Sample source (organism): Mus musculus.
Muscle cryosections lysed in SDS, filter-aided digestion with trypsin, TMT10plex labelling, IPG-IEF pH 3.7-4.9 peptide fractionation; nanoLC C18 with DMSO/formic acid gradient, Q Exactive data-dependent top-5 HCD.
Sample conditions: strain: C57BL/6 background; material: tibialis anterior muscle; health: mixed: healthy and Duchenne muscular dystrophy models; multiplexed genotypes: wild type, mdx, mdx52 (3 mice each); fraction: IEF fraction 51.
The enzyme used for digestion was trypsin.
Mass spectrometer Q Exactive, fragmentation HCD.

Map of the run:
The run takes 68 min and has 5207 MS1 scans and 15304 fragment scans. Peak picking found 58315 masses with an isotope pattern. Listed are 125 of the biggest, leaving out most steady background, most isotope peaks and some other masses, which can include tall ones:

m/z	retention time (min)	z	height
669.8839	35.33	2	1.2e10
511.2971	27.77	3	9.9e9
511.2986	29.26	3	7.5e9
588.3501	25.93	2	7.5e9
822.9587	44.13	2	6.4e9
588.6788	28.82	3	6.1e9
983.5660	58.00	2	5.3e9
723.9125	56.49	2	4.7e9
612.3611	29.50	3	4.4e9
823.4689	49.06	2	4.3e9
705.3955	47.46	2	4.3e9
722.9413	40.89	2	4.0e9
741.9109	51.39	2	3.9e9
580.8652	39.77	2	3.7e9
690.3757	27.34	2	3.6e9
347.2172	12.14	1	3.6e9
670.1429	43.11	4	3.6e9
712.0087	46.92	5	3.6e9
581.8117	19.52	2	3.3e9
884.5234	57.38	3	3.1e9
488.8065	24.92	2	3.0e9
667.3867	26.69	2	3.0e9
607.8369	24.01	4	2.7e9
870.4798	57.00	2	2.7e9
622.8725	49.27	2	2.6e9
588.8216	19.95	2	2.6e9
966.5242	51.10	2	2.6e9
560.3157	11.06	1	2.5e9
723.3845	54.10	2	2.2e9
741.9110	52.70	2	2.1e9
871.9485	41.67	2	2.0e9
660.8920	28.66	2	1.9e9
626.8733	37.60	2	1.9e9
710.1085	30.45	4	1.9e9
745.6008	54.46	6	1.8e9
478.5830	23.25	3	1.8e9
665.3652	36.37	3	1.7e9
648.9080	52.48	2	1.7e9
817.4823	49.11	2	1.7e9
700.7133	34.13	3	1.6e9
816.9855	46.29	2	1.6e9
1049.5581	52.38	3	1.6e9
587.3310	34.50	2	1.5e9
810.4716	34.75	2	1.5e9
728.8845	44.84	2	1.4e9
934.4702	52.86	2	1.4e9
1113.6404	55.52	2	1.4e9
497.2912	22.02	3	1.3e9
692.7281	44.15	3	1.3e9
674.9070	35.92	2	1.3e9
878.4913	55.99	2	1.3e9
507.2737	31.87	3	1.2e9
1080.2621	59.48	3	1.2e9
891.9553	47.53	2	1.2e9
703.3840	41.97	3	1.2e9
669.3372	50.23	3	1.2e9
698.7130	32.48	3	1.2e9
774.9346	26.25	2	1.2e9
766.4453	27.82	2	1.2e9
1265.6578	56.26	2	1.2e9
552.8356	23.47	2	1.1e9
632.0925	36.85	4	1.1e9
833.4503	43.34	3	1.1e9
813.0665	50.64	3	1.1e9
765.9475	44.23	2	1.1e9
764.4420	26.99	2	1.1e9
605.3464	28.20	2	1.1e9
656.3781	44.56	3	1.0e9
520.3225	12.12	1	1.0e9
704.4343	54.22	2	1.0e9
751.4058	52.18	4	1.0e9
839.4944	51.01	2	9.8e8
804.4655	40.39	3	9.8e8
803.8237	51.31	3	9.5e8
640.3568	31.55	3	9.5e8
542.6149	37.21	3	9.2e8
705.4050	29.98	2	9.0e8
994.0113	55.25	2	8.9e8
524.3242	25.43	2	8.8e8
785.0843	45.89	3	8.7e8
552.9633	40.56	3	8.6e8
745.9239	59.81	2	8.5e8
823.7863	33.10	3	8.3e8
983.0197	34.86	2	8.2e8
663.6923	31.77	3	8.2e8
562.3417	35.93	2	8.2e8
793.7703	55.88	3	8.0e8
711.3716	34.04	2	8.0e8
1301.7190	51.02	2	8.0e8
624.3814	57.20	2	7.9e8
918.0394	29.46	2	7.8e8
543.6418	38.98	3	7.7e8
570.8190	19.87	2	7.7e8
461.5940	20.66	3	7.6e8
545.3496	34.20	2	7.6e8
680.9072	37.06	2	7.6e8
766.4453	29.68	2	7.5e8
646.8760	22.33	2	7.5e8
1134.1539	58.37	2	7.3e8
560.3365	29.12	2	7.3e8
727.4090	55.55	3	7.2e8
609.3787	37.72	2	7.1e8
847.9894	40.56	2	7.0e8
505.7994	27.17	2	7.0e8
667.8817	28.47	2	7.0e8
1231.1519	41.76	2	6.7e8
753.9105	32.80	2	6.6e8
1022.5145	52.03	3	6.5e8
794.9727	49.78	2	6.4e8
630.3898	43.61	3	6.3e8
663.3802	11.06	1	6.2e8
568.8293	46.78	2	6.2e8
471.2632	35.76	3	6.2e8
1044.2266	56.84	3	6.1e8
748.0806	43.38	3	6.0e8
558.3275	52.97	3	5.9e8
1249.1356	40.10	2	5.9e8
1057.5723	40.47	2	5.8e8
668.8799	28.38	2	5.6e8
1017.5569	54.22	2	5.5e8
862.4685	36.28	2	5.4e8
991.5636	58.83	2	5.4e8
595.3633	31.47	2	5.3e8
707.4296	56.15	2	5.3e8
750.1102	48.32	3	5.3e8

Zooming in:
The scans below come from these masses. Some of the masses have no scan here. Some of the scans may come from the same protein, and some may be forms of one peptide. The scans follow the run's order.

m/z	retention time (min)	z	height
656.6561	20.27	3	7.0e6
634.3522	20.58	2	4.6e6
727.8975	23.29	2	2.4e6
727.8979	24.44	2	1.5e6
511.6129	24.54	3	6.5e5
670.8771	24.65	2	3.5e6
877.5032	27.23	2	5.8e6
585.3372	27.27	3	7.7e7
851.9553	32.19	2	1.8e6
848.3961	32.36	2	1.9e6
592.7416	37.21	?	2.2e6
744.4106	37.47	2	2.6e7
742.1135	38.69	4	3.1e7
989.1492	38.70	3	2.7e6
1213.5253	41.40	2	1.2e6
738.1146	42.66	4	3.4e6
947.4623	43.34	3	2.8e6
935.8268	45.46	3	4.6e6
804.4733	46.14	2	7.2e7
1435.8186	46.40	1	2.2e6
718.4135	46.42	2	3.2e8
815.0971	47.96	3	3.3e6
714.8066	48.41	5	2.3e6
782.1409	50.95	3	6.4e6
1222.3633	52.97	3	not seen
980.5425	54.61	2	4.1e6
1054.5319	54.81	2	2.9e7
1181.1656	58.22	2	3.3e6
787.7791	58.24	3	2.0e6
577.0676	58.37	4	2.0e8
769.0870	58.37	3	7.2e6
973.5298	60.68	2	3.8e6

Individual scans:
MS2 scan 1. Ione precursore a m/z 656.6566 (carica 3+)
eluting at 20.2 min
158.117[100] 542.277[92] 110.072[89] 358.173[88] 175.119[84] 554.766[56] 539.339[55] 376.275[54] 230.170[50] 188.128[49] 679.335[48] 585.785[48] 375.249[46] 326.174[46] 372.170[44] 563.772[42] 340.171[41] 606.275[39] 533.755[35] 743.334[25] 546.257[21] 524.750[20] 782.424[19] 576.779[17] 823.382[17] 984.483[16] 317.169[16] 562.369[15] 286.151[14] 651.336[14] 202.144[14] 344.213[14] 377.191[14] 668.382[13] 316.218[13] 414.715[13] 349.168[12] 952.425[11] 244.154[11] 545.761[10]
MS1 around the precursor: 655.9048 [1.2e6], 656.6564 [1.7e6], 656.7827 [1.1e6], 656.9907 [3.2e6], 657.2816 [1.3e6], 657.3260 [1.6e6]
Proposed sequence: (tmt)-NM(ox)N(deam)HIQSDNEYK(tmt), probability 95%
Peaks accounted for: 542.277 (b3-CH4SO), 110.072 (immonium H), 539.339 (y2), 376.275 (y1), 230.170 (tag ion), 679.335 (b4-CH4SO), 372.170 (b4^2), 606.275 (b3), 743.334 (b4), 782.424 (y4), 984.483 (b6), 344.213 (b1), 668.382 (y3), 316.218 (a1)

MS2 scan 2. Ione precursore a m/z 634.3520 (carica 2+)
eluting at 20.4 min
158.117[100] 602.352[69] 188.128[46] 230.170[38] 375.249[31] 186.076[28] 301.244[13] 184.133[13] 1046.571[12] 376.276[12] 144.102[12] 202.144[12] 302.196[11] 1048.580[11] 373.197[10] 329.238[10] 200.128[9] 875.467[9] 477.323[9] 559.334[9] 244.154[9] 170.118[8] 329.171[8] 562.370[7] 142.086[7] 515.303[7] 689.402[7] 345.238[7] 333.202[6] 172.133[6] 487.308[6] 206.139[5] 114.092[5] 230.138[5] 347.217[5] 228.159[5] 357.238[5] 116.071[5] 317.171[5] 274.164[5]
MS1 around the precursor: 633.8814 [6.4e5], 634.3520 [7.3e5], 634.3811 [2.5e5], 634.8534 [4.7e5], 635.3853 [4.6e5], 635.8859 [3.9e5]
Proposed sequence: (tmt)-VGEM(ox)ETK(tmt), probability 90%
Peaks accounted for: 602.352 (precursor-CH4SO^2), 230.170 (tag ion), 301.244 (a1), 376.276 (y1), 329.238 (b1), 875.467 (y6-CH4SO), 477.323 (y2), 515.303 (b3), 689.402 (y4-CH4SO), 487.308 (a3)

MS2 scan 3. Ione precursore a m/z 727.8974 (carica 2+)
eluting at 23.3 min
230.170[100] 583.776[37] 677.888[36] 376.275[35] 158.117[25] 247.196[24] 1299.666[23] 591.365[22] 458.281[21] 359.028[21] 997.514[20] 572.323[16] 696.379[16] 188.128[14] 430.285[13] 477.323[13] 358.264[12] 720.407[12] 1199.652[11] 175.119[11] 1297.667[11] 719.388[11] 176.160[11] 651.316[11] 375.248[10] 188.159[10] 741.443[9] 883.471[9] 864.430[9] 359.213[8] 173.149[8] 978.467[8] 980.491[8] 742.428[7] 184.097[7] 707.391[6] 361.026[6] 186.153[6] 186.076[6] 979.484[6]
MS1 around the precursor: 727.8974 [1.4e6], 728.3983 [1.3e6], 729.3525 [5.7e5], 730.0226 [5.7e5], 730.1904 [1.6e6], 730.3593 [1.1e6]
Proposed sequence: (tmt)-K(succ)NYENTK(tmt), probability 90%
Peaks accounted for: 230.170 (tag ion), 376.275 (y1), 591.365 (y3), 458.281 (b1), 997.514 (y6), 572.323 (b2), 430.285 (a1), 477.323 (y2), 358.264 (y1-H2O), 720.407 (y4), 719.388 (precursor-NH3^2), 883.471 (y5), 864.430 (b4), 978.467 (b5), 980.491 (y6-NH3), 707.391 (a3)

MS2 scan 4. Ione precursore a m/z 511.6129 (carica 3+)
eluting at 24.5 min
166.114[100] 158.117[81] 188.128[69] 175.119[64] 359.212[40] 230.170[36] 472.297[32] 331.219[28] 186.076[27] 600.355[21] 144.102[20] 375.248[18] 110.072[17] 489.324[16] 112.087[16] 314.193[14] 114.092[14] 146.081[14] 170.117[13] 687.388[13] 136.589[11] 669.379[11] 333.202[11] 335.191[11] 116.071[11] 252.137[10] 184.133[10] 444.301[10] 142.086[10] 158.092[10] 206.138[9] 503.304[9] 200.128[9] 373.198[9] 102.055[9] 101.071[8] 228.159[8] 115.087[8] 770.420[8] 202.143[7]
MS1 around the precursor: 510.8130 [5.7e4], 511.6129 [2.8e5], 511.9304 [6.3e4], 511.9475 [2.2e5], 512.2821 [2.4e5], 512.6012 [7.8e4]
Proposed sequence: (tmt)-EIQSTLEGDRR, probability 99%
Peaks accounted for: 166.114 (y2^2), 175.119 (y1), 359.212 (b1), 230.170 (tag ion), 472.297 (b2), 331.219 (y2), 600.355 (b3), 112.087 (immonium R-NH3), 314.193 (y2-NH3), 687.388 (b4), 669.379 (b4-H2O), 252.137 (y4^2), 444.301 (a2), 158.092 (y1-NH3), 373.198 (y6^2), 102.055 (immonium E), 101.071 (immonium Q), 770.420 (b5-H2O)

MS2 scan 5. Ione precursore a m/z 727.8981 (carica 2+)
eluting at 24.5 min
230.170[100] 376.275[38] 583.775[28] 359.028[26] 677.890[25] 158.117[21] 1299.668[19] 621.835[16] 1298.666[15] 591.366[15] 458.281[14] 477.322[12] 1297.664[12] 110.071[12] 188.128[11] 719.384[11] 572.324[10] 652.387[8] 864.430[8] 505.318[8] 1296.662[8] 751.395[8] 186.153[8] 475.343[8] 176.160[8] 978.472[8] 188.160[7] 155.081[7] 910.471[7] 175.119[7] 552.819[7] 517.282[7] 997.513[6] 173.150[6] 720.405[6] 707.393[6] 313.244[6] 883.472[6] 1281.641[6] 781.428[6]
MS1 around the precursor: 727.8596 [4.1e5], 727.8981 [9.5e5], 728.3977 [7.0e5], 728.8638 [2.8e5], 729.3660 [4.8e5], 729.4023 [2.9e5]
Same precursor as scan 3. The peaks in common include that scan's b4, b5, y1, y2, y3, y4, y5 and y6.
Proposed sequence: (tmt)-K(succ)NYENTK(tmt), probability 90%
Peaks accounted for: 230.170 (tag ion), 376.275 (y1), 591.366 (y3), 458.281 (b1), 477.322 (y2), 719.384 (precursor-NH3^2), 572.324 (b2), 864.430 (b4), 978.472 (b5), 997.513 (y6), 720.405 (y4), 707.393 (a3), 883.472 (y5)

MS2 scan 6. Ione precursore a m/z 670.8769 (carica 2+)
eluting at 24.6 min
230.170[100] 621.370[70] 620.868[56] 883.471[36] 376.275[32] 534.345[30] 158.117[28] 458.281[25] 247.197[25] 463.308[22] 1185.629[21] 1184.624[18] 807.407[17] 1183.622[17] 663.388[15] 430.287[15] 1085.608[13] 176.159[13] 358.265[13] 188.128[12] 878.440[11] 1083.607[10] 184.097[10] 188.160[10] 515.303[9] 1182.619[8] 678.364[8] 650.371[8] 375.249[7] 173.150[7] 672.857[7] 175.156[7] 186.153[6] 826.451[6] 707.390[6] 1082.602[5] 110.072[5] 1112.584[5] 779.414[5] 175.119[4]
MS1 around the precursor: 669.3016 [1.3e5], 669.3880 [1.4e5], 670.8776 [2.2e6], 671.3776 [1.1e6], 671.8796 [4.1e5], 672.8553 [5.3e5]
Proposed sequence: (tmt)-K(succ)GYEASK(tmt), probability 90%
Peaks accounted for: 230.170 (tag ion), 883.471 (y6), 376.275 (y1), 534.345 (y3), 458.281 (b1), 463.308 (y2), 807.407 (b4), 663.388 (y4), 430.287 (a1), 358.265 (y1-H2O), 878.440 (b5), 515.303 (b2), 678.364 (b3), 650.371 (a3), 826.451 (y5), 779.414 (a4)

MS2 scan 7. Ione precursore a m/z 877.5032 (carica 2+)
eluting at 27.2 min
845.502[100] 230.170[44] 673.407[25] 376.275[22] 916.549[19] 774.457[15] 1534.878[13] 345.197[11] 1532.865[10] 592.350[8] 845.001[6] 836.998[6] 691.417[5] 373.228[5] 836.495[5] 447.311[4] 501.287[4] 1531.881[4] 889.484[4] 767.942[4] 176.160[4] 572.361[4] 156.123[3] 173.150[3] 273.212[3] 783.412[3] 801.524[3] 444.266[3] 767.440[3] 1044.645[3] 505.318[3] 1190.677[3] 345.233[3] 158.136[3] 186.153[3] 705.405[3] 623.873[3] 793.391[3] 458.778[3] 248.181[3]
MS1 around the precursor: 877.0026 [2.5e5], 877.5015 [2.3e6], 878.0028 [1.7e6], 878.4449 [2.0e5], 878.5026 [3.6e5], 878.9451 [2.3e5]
Proposed sequence: (tmt)-DVK(tmt)DM(ox)VSEK(tmt), probability 99%
Peaks accounted for: 845.502 (precursor-CH4SO^2), 230.170 (tag ion), 673.407 (y4-H2O), 376.275 (y1), 916.549 (b4), 774.457 (y5-CH4SO), 345.197 (b1), 592.350 (y3), 691.417 (y4), 889.484 (y6-CH4SO), 572.361 (int VK(tmt)D), 801.524 (b3), 444.266 (b2), 505.318 (y2), 705.405 (y8^2), 458.778 (b4^2)

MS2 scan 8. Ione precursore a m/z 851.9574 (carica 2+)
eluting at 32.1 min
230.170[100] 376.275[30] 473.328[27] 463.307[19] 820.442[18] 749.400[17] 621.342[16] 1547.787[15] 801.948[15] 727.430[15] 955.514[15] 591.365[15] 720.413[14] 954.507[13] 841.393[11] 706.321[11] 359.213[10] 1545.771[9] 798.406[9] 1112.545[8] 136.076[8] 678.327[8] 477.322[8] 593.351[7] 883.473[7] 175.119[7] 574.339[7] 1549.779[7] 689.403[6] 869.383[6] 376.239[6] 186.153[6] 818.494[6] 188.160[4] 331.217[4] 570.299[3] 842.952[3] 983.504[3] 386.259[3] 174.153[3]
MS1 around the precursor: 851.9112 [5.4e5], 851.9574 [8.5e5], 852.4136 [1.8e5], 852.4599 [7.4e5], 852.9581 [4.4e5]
Proposed sequence: (tmt)-YK(succ)QAYEQSK(tmt), probability 90%
Peaks accounted for: 230.170 (tag ion), 376.275 (y1), 463.307 (y2), 820.442 (b4), 749.400 (b3), 621.342 (b2), 955.514 (a5), 591.365 (y3), 720.413 (y4), 954.507 (y6), 1112.545 (b6), 136.076 (immonium Y), 593.351 (a2), 883.473 (y5), 574.339 (y3-NH3), 842.952 (precursor-H2O^2), 983.504 (b5)

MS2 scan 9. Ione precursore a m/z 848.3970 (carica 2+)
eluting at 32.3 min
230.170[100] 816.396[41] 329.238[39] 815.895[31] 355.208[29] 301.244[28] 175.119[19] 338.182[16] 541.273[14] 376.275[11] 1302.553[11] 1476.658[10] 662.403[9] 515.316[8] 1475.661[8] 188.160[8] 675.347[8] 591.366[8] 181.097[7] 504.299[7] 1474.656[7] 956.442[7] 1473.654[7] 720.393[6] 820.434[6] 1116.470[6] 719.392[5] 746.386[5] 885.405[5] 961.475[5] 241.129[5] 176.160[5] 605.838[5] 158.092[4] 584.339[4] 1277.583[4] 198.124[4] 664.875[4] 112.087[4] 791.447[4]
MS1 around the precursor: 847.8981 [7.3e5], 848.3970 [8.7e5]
Proposed sequence: (tmt)-VWC(cam)ATNEGEPM(ox)R with an M+1 precursor, probability 85%; (tmt)-VWC(cam)ATNEGEP(ox)MR with an M+1 precursor, probability 10%
The site of the modification is ambiguous.
Peaks accounted for, assuming the first: 230.170 (tag ion), 816.396 (precursor-CH4SO^2 iso1), 329.238 (b1), 815.895 (precursor-CH4SO^2), 355.208 (y3-CH4SO), 301.244 (a1), 175.119 (y1), 541.273 (y5-CH4SO), 1302.553 (y11-CH4SO), 515.316 (b2), 675.347 (b3), 956.442 (y9-CH4SO), 1116.470 (y10-CH4SO), 746.386 (b4), 885.405 (y8-CH4SO), 961.475 (b6), 158.092 (y1-NH3), 112.087 (immonium R-NH3)

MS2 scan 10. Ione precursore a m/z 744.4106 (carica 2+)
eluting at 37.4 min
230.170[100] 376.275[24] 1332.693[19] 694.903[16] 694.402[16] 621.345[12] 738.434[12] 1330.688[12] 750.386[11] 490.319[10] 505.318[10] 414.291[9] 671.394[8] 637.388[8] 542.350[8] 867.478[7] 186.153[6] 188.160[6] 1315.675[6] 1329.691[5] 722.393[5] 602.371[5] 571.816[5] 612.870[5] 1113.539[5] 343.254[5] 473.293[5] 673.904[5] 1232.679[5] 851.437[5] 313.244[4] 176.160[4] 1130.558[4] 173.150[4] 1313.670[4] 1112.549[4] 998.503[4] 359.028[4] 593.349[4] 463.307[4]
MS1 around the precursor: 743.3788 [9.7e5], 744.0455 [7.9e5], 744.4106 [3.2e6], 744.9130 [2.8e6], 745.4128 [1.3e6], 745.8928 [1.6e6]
Proposed sequence: (tmt)-YK(succ)ETFNK(tmt), probability 90%
Peaks accounted for: 230.170 (tag ion), 376.275 (y1), 621.345 (b2), 738.434 (y4), 750.386 (b3), 490.319 (y2), 637.388 (y3), 867.478 (y5), 722.393 (a3), 473.293 (y2-NH3), 851.437 (b4), 1112.549 (b6), 998.503 (b5), 593.349 (a2)

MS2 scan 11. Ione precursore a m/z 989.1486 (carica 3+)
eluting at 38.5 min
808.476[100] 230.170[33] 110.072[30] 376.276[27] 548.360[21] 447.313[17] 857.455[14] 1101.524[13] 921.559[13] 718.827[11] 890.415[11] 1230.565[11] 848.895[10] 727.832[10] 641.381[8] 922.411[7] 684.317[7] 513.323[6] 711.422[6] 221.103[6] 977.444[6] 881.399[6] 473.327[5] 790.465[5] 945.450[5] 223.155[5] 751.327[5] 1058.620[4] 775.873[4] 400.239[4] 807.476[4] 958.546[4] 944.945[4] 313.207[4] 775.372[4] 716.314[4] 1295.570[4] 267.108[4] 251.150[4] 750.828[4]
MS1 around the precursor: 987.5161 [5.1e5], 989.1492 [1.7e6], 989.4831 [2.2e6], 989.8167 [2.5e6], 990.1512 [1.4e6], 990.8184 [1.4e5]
Proposed sequence: (tmt)-M(ox)SLQTDEDEHSIEM(ox)HLPYTAK(tmt), probability 90%
Peaks accounted for: 808.476 (y5), 230.170 (tag ion), 110.072 (immonium H), 376.276 (y1), 548.360 (y3), 447.313 (y2), 857.455 (b6-CH4SO), 1101.524 (b8-CH4SO), 921.559 (y6), 1230.565 (b9-CH4SO), 641.381 (b4-CH4SO), 513.323 (b3-CH4SO), 711.422 (y4), 790.465 (y5-H2O), 223.155 (int HL-CO), 751.327 (b11-H2O^2 iso1), 1058.620 (y7), 400.239 (b2-CH4SO), 716.314 (b10^2), 267.108 (int EH), 251.150 (int HL), 750.828 (b11-H2O^2)

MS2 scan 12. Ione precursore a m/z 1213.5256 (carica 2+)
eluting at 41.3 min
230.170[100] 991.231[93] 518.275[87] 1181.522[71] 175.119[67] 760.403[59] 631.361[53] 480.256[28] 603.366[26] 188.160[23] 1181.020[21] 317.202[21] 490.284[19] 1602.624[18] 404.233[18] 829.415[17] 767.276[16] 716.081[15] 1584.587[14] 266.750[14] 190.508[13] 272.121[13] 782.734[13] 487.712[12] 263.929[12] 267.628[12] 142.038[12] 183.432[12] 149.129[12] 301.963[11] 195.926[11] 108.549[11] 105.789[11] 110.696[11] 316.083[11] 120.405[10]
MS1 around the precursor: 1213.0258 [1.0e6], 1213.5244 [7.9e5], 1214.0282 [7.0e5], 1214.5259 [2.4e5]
Proposed sequence: (tmt)-SSNLESM(ox)STC(cam)GAC(cam)WEAYAR with an M+1 precursor, probability 75%; (tmt)-SSNLESMSTC(cam)GAC(cam)W(ox)EAYAR with an M+1 precursor, probability 15%
The site of the modification is ambiguous.
Peaks accounted for, assuming the first: 230.170 (tag ion), 518.275 (b3), 1181.522 (precursor-CH4SO^2 iso1), 175.119 (y1), 760.403 (b5), 631.361 (b4), 480.256 (y4), 603.366 (a4), 1181.020 (precursor-CH4SO^2), 317.202 (b1), 490.284 (a3), 404.233 (b2)

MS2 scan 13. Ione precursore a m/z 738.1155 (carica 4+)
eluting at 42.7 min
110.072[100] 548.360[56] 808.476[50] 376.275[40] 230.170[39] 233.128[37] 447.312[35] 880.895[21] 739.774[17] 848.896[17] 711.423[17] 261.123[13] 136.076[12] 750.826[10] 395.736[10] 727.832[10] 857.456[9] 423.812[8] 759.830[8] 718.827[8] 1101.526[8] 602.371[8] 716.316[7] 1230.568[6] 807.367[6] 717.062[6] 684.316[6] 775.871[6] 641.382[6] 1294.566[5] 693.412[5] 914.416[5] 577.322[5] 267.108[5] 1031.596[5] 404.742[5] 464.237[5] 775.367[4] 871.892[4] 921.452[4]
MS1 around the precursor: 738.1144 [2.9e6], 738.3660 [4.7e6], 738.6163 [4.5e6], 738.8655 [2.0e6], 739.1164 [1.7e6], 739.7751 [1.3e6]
Compared with scan 11, this peptide measures about 15.99 Da lighter. The peaks in common include scan 11's b10^2, y1, y2, y3, y4 and y5.
Proposed sequence: (tmt)-M(ox)SLQTDEDEHSIEMHLPYTAK(tmt), probability 99%
Peaks accounted for: 110.072 (immonium H), 548.360 (y3), 808.476 (y5), 376.275 (y1), 230.170 (tag ion), 233.128 (int PY-CO), 447.312 (y2), 880.895 (b13^2), 711.423 (y4), 261.123 (int PY), 136.076 (immonium Y), 750.826 (b11-H2O^2), 395.736 (y5-H2O^2), 857.456 (b6-CH4SO), 759.830 (b11^2), 1101.526 (b8-CH4SO), 716.316 (b10^2), 1230.568 (b9-CH4SO), 807.367 (b12-H2O^2), 641.382 (b4-CH4SO), 1294.566 (b9), 693.412 (y4-H2O), 577.322 (b3), 267.108 (int EH), 404.742 (y5^2), 464.237 (b2), 871.892 (b13-H2O^2), 921.452 (b6)

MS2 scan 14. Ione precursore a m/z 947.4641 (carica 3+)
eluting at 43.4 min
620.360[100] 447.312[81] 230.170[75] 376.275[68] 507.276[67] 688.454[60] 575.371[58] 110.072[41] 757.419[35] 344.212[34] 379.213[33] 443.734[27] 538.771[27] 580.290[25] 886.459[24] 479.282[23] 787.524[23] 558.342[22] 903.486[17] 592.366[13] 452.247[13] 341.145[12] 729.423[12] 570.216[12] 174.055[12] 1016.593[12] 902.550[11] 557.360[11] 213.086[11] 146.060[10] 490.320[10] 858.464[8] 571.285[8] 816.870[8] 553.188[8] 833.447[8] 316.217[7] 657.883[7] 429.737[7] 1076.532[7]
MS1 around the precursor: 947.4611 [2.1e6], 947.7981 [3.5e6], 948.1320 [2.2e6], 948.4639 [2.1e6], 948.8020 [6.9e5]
Proposed sequence: (tmt)-NYLHEW(kyn)TC(cam)M(ox)PDQNDVIQAK(tmt), probability 80%; (tmt)-NYLHEW(kyn)TC(cam)MP(ox)DQNDVIQAK(tmt), probability 10%
The site of the modification is ambiguous.
Peaks accounted for, assuming the first: 620.360 (b3), 447.312 (y2), 230.170 (tag ion), 376.275 (y1), 507.276 (b2), 688.454 (y4), 575.371 (y3), 110.072 (immonium H), 757.419 (b4), 344.212 (b1), 379.213 (b4^2), 443.734 (b5^2), 538.771 (b6^2), 580.290 (b7-H2O^2), 886.459 (b5), 479.282 (a2), 787.524 (y5), 558.342 (y3-NH3), 592.366 (a3), 341.145 (int PDQ), 729.423 (a4), 570.216 (int PDQND), 1016.593 (y7), 902.550 (y6), 557.360 (y3-H2O), 213.086 (int PD), 858.464 (a5), 316.217 (a1), 1076.532 (b6)

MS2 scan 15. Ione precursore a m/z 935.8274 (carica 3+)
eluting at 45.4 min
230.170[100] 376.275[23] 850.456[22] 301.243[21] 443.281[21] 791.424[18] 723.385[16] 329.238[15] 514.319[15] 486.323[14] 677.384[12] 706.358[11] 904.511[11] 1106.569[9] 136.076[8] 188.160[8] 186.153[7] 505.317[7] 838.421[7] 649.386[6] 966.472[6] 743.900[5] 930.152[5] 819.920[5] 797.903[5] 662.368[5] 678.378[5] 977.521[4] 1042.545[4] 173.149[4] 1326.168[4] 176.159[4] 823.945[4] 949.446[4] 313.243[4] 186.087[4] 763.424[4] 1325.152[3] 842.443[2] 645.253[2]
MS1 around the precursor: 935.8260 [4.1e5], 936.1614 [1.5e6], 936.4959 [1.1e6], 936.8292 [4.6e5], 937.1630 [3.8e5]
Proposed sequence: (tmt)-VNAYNLSDNVYK(tmt)QDW(diox)EK(tmt), probability 90%
Peaks accounted for: 230.170 (tag ion), 376.275 (y1), 850.456 (y9^2), 301.243 (a1), 443.281 (b2), 791.424 (b5), 723.385 (y3), 329.238 (b1), 514.319 (b3), 486.323 (a3), 677.384 (b4), 706.358 (y3-NH3), 904.511 (b6), 1106.569 (b8), 136.076 (immonium Y), 505.317 (y2), 838.421 (y4), 649.386 (a4), 966.472 (y5), 743.900 (y7^2), 930.152 (precursor-NH3^3), 662.368 (y6^2), 949.446 (y5-NH3), 186.087 (int NA), 763.424 (a5)

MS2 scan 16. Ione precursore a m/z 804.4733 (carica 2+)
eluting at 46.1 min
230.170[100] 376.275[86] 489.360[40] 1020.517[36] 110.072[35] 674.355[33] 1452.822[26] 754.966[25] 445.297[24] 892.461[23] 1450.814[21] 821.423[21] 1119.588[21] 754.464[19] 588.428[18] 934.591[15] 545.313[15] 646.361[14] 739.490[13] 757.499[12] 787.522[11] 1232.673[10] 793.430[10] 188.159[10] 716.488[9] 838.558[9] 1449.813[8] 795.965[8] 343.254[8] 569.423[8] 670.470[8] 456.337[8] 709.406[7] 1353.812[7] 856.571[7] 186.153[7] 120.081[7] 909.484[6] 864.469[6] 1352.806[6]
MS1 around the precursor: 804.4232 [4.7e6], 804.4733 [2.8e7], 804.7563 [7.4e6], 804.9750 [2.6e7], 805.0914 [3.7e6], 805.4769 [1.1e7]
Proposed sequence: (tmt)-SK(succ)EFAQVIK(tmt), probability 90%
Peaks accounted for: 230.170 (tag ion), 376.275 (y1), 489.360 (y2), 1020.517 (b6), 674.355 (b3), 892.461 (b5), 821.423 (b4), 1119.588 (b7), 588.428 (y3), 934.591 (y6), 545.313 (b2), 646.361 (a3), 787.522 (y5), 1232.673 (b8), 793.430 (a4), 716.488 (y4), 795.965 (precursor-NH3^2), 120.081 (immonium F), 864.469 (a5)

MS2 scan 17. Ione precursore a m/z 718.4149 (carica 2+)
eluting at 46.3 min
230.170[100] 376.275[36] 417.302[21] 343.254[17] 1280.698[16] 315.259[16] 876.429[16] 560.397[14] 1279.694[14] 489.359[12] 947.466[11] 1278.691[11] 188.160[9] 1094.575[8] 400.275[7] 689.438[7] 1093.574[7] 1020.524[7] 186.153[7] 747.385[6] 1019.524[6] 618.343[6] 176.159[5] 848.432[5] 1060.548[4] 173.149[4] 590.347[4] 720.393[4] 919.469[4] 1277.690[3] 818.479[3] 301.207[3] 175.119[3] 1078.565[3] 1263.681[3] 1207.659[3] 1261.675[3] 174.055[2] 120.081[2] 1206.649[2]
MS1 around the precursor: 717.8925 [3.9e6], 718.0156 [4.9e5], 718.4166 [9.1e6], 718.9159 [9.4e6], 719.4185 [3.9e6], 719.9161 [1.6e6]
Proposed sequence: (tmt)-LGW(diox)EEALK(tmt), probability 90%
Peaks accounted for: 230.170 (tag ion), 376.275 (y1), 343.254 (b1), 315.259 (a1), 876.429 (b5), 560.397 (y3), 489.359 (y2), 947.466 (b6), 1094.575 (y7 iso1), 400.275 (b2), 689.438 (y4), 1093.574 (y7), 1020.524 (y6-NH3 iso1), 747.385 (b4), 1019.524 (y6-NH3), 618.343 (b3), 848.432 (a5), 1060.548 (b7), 590.347 (a3), 919.469 (a6), 818.479 (y5)

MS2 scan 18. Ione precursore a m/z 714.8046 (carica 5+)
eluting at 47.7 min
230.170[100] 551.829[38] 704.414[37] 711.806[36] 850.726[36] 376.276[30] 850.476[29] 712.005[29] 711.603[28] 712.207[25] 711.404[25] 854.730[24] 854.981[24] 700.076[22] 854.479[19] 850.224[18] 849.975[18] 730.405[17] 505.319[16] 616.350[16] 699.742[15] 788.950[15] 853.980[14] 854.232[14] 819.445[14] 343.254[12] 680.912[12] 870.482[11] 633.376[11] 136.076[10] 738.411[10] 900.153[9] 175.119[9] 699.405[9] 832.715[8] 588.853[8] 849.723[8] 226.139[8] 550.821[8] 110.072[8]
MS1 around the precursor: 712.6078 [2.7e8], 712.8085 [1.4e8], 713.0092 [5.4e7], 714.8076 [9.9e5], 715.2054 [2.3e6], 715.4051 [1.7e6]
Proposed sequence: unassigned

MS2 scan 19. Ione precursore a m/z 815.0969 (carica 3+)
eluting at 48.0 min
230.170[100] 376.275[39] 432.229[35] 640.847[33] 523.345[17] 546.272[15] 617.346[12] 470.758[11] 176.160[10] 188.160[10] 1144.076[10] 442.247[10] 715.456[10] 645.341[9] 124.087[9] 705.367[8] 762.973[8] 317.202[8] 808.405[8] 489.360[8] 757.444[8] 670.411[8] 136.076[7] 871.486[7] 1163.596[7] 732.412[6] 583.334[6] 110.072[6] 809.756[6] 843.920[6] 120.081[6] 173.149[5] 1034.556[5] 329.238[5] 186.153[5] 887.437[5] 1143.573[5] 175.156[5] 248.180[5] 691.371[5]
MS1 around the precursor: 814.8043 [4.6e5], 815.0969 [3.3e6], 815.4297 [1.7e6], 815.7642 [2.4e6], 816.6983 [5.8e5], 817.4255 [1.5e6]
Proposed sequence: (tmt)-SDNVYK(tmt)DEYNSFFK(tmt), probability 99%
Peaks accounted for: 230.170 (tag ion), 376.275 (y1), 432.229 (b2), 640.847 (b7^2), 523.345 (y2), 546.272 (b3), 617.346 (a4), 645.341 (b4), 705.367 (b8^2), 317.202 (b1), 808.405 (b5), 757.444 (y4), 670.411 (y3), 136.076 (immonium Y), 871.486 (y5), 1163.596 (y7), 583.334 (b6^2), 843.920 (b10^2), 120.081 (immonium F), 1034.556 (y6), 887.437 (b11^2)

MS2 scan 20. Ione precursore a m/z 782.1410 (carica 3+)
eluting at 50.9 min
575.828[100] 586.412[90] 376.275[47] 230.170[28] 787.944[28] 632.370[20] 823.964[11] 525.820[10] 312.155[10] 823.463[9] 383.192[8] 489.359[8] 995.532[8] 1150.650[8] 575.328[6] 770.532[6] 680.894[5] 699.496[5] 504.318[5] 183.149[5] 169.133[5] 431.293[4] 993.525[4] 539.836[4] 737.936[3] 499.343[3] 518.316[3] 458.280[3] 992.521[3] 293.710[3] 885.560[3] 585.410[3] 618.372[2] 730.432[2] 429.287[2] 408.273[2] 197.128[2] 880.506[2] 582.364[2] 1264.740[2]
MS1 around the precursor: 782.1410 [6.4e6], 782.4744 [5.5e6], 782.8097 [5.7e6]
Proposed sequence: (tmt)-K(succ)K(tmt)GYDLPVDAIPIK(tmt), probability 90%
Peaks accounted for: 575.828 (b5^2), 586.412 (y3), 376.275 (y1), 230.170 (tag ion), 787.944 (b9^2), 632.370 (b6^2), 823.964 (b10^2 iso1), 312.155 (int PVD), 823.463 (b10^2), 383.192 (int PVDA), 489.359 (y2), 1150.650 (b5), 770.532 (y5), 680.894 (b7^2), 699.496 (y4), 169.133 (int PV-CO), 518.316 (b4^2), 458.280 (b1), 293.710 (y3^2), 885.560 (y6), 730.432 (b8^2), 408.273 (b2^2), 197.128 (int PV)

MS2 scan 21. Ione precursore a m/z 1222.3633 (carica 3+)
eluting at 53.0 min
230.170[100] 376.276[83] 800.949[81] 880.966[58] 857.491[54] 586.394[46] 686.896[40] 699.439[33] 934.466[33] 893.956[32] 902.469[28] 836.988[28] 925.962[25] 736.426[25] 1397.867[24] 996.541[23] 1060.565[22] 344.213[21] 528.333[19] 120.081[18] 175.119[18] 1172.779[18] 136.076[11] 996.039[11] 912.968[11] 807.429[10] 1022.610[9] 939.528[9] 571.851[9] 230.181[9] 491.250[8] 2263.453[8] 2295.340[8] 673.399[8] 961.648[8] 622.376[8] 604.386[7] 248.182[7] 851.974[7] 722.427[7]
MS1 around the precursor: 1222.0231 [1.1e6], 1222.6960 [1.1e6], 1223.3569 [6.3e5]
Proposed sequence: (tmt)-NALK(tmt)QETEVELYNEFPEPIK(tmt)LDK(tmt) with an M+1 precursor, probability 99%
Peaks accounted for: 230.170 (tag ion), 376.276 (y1), 800.949 (b10^2), 857.491 (b11^2), 586.394 (y6^2), 686.896 (b8^2), 699.439 (y8^2), 736.426 (b9^2), 1397.867 (y8), 996.541 (b13^2 iso1), 1060.565 (b14^2), 344.213 (b1), 528.333 (b3), 120.081 (immonium F), 136.076 (immonium Y), 996.039 (b13^2), 571.851 (b6^2), 961.648 (y4), 622.376 (b7^2), 604.386 (y3)

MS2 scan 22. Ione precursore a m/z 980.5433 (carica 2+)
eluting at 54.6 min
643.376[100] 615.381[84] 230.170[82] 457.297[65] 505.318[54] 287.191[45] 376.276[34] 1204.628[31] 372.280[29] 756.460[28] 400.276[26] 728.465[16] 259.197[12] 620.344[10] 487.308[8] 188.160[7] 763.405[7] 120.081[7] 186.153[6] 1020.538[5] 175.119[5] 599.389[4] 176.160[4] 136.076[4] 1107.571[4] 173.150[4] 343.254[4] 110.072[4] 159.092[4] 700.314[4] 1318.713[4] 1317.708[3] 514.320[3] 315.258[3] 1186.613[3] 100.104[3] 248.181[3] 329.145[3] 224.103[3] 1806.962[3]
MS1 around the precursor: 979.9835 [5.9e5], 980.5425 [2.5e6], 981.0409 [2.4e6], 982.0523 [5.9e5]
Proposed sequence: (tmt)-GIGWIPSGSLE(me)DEK(tmt), probability 90%
Peaks accounted for: 643.376 (b4), 615.381 (a4), 230.170 (tag ion), 457.297 (b3), 505.318 (y2), 287.191 (b1), 376.276 (y1), 1204.628 (y9), 372.280 (a2), 756.460 (b5), 400.276 (b2), 728.465 (a5), 259.197 (a1), 620.344 (y3), 487.308 (y2-H2O), 763.405 (y4), 1020.538 (y7), 1107.571 (y8), 159.092 (immonium W), 1318.713 (y10 iso1), 1317.708 (y10), 1186.613 (y9-H2O), 329.145 (int PSGS)

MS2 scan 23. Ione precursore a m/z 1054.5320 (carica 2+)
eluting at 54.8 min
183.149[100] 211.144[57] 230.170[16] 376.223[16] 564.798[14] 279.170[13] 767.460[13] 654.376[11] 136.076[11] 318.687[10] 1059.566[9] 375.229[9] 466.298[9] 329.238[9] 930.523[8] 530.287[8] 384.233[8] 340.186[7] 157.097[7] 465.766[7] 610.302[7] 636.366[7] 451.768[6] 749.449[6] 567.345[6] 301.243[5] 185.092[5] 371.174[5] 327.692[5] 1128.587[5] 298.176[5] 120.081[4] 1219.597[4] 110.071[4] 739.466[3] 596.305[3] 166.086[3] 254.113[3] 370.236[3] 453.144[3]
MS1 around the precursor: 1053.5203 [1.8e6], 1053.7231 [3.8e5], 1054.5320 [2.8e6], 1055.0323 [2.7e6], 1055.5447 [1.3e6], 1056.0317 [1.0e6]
Proposed sequence: (tmt)-VHTSLYEC(cam)PIESSPLF, probability 99%
Peaks accounted for: 230.170 (tag ion), 376.223 (y3), 279.170 (y2), 767.460 (b5), 654.376 (b4), 136.076 (immonium Y), 1059.566 (b7), 466.298 (b2), 329.238 (b1), 930.523 (b6), 340.186 (int PIE), 610.302 (b8^2), 636.366 (b4-H2O), 749.449 (b5-H2O), 567.345 (b3), 301.243 (a1), 371.174 (int C(cam)PI), 298.176 (int SPL), 120.081 (immonium F), 1219.597 (b8), 110.071 (immonium H), 739.466 (a5), 166.086 (y1), 453.144 (int YEC(cam))

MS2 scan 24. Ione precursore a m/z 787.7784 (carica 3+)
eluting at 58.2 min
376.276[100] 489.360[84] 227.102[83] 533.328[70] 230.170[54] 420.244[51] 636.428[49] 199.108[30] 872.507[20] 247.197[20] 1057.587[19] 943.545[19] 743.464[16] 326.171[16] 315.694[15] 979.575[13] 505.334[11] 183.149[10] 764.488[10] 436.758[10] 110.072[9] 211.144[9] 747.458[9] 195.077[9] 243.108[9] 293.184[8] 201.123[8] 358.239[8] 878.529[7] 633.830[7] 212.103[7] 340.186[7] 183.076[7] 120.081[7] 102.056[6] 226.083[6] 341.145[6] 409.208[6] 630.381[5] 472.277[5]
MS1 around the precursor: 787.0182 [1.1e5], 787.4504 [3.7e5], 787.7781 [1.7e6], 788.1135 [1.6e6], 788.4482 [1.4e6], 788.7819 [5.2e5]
Proposed sequence: (tmt)-W(kyn)LPLEANPEVTNQFLK(tmt), probability 90%
Peaks accounted for: 376.276 (y1), 489.360 (y2), 227.102 (int PE), 533.328 (b2), 230.170 (tag ion), 420.244 (b1), 636.428 (y3), 199.108 (int PE-CO), 872.507 (b5), 1057.587 (b7), 943.545 (b6), 743.464 (b4), 326.171 (int PEV), 979.575 (y6), 505.334 (a2), 183.149 (int LP-CO), 764.488 (y4), 211.144 (int LP), 747.458 (y4-NH3), 243.108 (int NQ), 201.123 (int VT), 878.529 (y5), 212.103 (int NP), 340.186 (int PLE), 120.081 (immonium F), 102.056 (immonium E), 341.145 (int NPE), 630.381 (b3)

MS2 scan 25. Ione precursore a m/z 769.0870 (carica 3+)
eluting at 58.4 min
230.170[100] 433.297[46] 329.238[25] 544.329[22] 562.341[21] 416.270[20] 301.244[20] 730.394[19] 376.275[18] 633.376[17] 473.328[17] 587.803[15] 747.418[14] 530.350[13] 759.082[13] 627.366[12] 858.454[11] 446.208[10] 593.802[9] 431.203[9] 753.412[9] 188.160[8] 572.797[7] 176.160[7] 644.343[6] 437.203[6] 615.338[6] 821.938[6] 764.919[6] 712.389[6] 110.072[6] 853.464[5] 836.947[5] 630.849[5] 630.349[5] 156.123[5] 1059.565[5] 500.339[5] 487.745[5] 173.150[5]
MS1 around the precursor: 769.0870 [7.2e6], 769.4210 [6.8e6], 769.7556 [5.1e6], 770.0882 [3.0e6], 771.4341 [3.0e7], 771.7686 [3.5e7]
Proposed sequence: (tmt)-VSPNPELLSLLQNAEGK(tmt) with a calcium ion in place of two protons (+37.947 Da) (unlocalised), probability 90%
Peaks accounted for: 230.170 (tag ion), 433.297 (y2), 329.238 (b1), 544.329 (y3-H2O), 562.341 (y3), 416.270 (b2), 301.244 (a1), 730.394 (y5-NH3), 376.275 (y1), 633.376 (y4), 747.418 (y5), 627.366 (b4), 858.454 (y6-NH3)

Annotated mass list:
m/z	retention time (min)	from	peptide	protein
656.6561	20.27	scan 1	(tmt)-NM(ox)N(deam)HIQSDNEYK(tmt)	Neb
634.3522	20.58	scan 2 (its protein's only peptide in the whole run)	(tmt)-VGEM(ox)ETK(tmt)	Qki (rests on one peptide)
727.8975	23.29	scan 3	(tmt)-K(succ)NYENTK(tmt)	Neb
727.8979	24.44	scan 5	(tmt)-K(succ)NYENTK(tmt)	Neb
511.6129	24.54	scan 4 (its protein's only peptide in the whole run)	(tmt)-EIQSTLEGDRR	Llgl2 (rests on one peptide)
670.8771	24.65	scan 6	(tmt)-K(succ)GYEASK(tmt)	Neb
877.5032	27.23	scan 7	(tmt)-DVK(tmt)DM(ox)VSEK(tmt)	Neb
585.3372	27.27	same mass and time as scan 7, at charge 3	(tmt)-DVK(tmt)DM(ox)VSEK(tmt)	Neb
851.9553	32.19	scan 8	(tmt)-YK(succ)QAYEQSK(tmt)	Neb
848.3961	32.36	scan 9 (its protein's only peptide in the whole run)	(tmt)-VWC(cam)ATNEGEPM(ox)R with an M+1 precursor (site uncertain)	Ubr4 (rests on one peptide)
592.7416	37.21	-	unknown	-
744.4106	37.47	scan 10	(tmt)-YK(succ)ETFNK(tmt)	Neb
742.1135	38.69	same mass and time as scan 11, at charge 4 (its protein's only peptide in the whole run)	(tmt)-M(ox)SLQTDEDEHSIEM(ox)HLPYTAK(tmt)	Memo1 (rests on one peptide)
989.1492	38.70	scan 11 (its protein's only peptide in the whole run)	(tmt)-M(ox)SLQTDEDEHSIEM(ox)HLPYTAK(tmt)	Memo1 (rests on one peptide)
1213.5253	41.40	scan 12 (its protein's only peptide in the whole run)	(tmt)-SSNLESM(ox)STC(cam)GAC(cam)WEAYAR with an M+1 precursor (site uncertain)	Armt1 (rests on one peptide)
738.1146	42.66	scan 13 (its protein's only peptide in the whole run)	(tmt)-M(ox)SLQTDEDEHSIEMHLPYTAK(tmt)	Memo1 (rests on one peptide)
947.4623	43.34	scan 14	(tmt)-NYLHEW(kyn)TC(cam)M(ox)PDQNDVIQAK(tmt) (site uncertain)	Neb
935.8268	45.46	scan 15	(tmt)-VNAYNLSDNVYK(tmt)QDW(diox)EK(tmt)	Neb
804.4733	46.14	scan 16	(tmt)-SK(succ)EFAQVIK(tmt)	Fh
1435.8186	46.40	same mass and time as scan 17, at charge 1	(tmt)-LGW(diox)EEALK(tmt)	Neb
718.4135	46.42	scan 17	(tmt)-LGW(diox)EEALK(tmt)	Neb
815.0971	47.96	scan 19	(tmt)-SDNVYK(tmt)DEYNSFFK(tmt)	Neb
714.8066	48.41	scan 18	unknown	-
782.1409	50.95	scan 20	(tmt)-K(succ)K(tmt)GYDLPVDAIPIK(tmt)	Neb
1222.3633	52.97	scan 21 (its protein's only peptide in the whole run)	(tmt)-NALK(tmt)QETEVELYNEFPEPIK(tmt)LDK(tmt) with an M+1 precursor	Rab7a (rests on one peptide)
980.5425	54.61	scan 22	(tmt)-GIGWIPSGSLE(me)DEK(tmt)	Neb
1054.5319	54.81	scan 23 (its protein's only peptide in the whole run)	(tmt)-VHTSLYEC(cam)PIESSPLF	Lama4 (rests on one peptide)
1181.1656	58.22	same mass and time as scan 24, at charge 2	(tmt)-W(kyn)LPLEANPEVTNQFLK(tmt)	Uchl3 (or a close relative)
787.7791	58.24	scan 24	(tmt)-W(kyn)LPLEANPEVTNQFLK(tmt)	Uchl3 (or a close relative)
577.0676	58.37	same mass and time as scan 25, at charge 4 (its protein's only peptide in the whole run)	(tmt)-VSPNPELLSLLQNAEGK(tmt), carrying a calcium ion in place of two protons (+37.947 Da) at an undetermined site	Synpo2 (rests on one peptide)
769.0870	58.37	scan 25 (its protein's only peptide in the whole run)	(tmt)-VSPNPELLSLLQNAEGK(tmt), carrying a calcium ion in place of two protons (+37.947 Da) at an undetermined site	Synpo2 (rests on one peptide)
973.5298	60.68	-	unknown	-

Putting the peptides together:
- Scans 1, 3, 5, 6, 7, 8, 10, 14, 15, 17, 19, 20 and 22: 12 peptides of Nebulin (Neb, A0A571BF58). These scans cover residues 546-562, 1367-1373, 1427-1440, 1611-1617, 1815-1823, 2153-2164, 2269-2276, 2519-2532, 2659-2672, 4807-4825, 5148-5154 and 5945-5953 of its 7523 residues.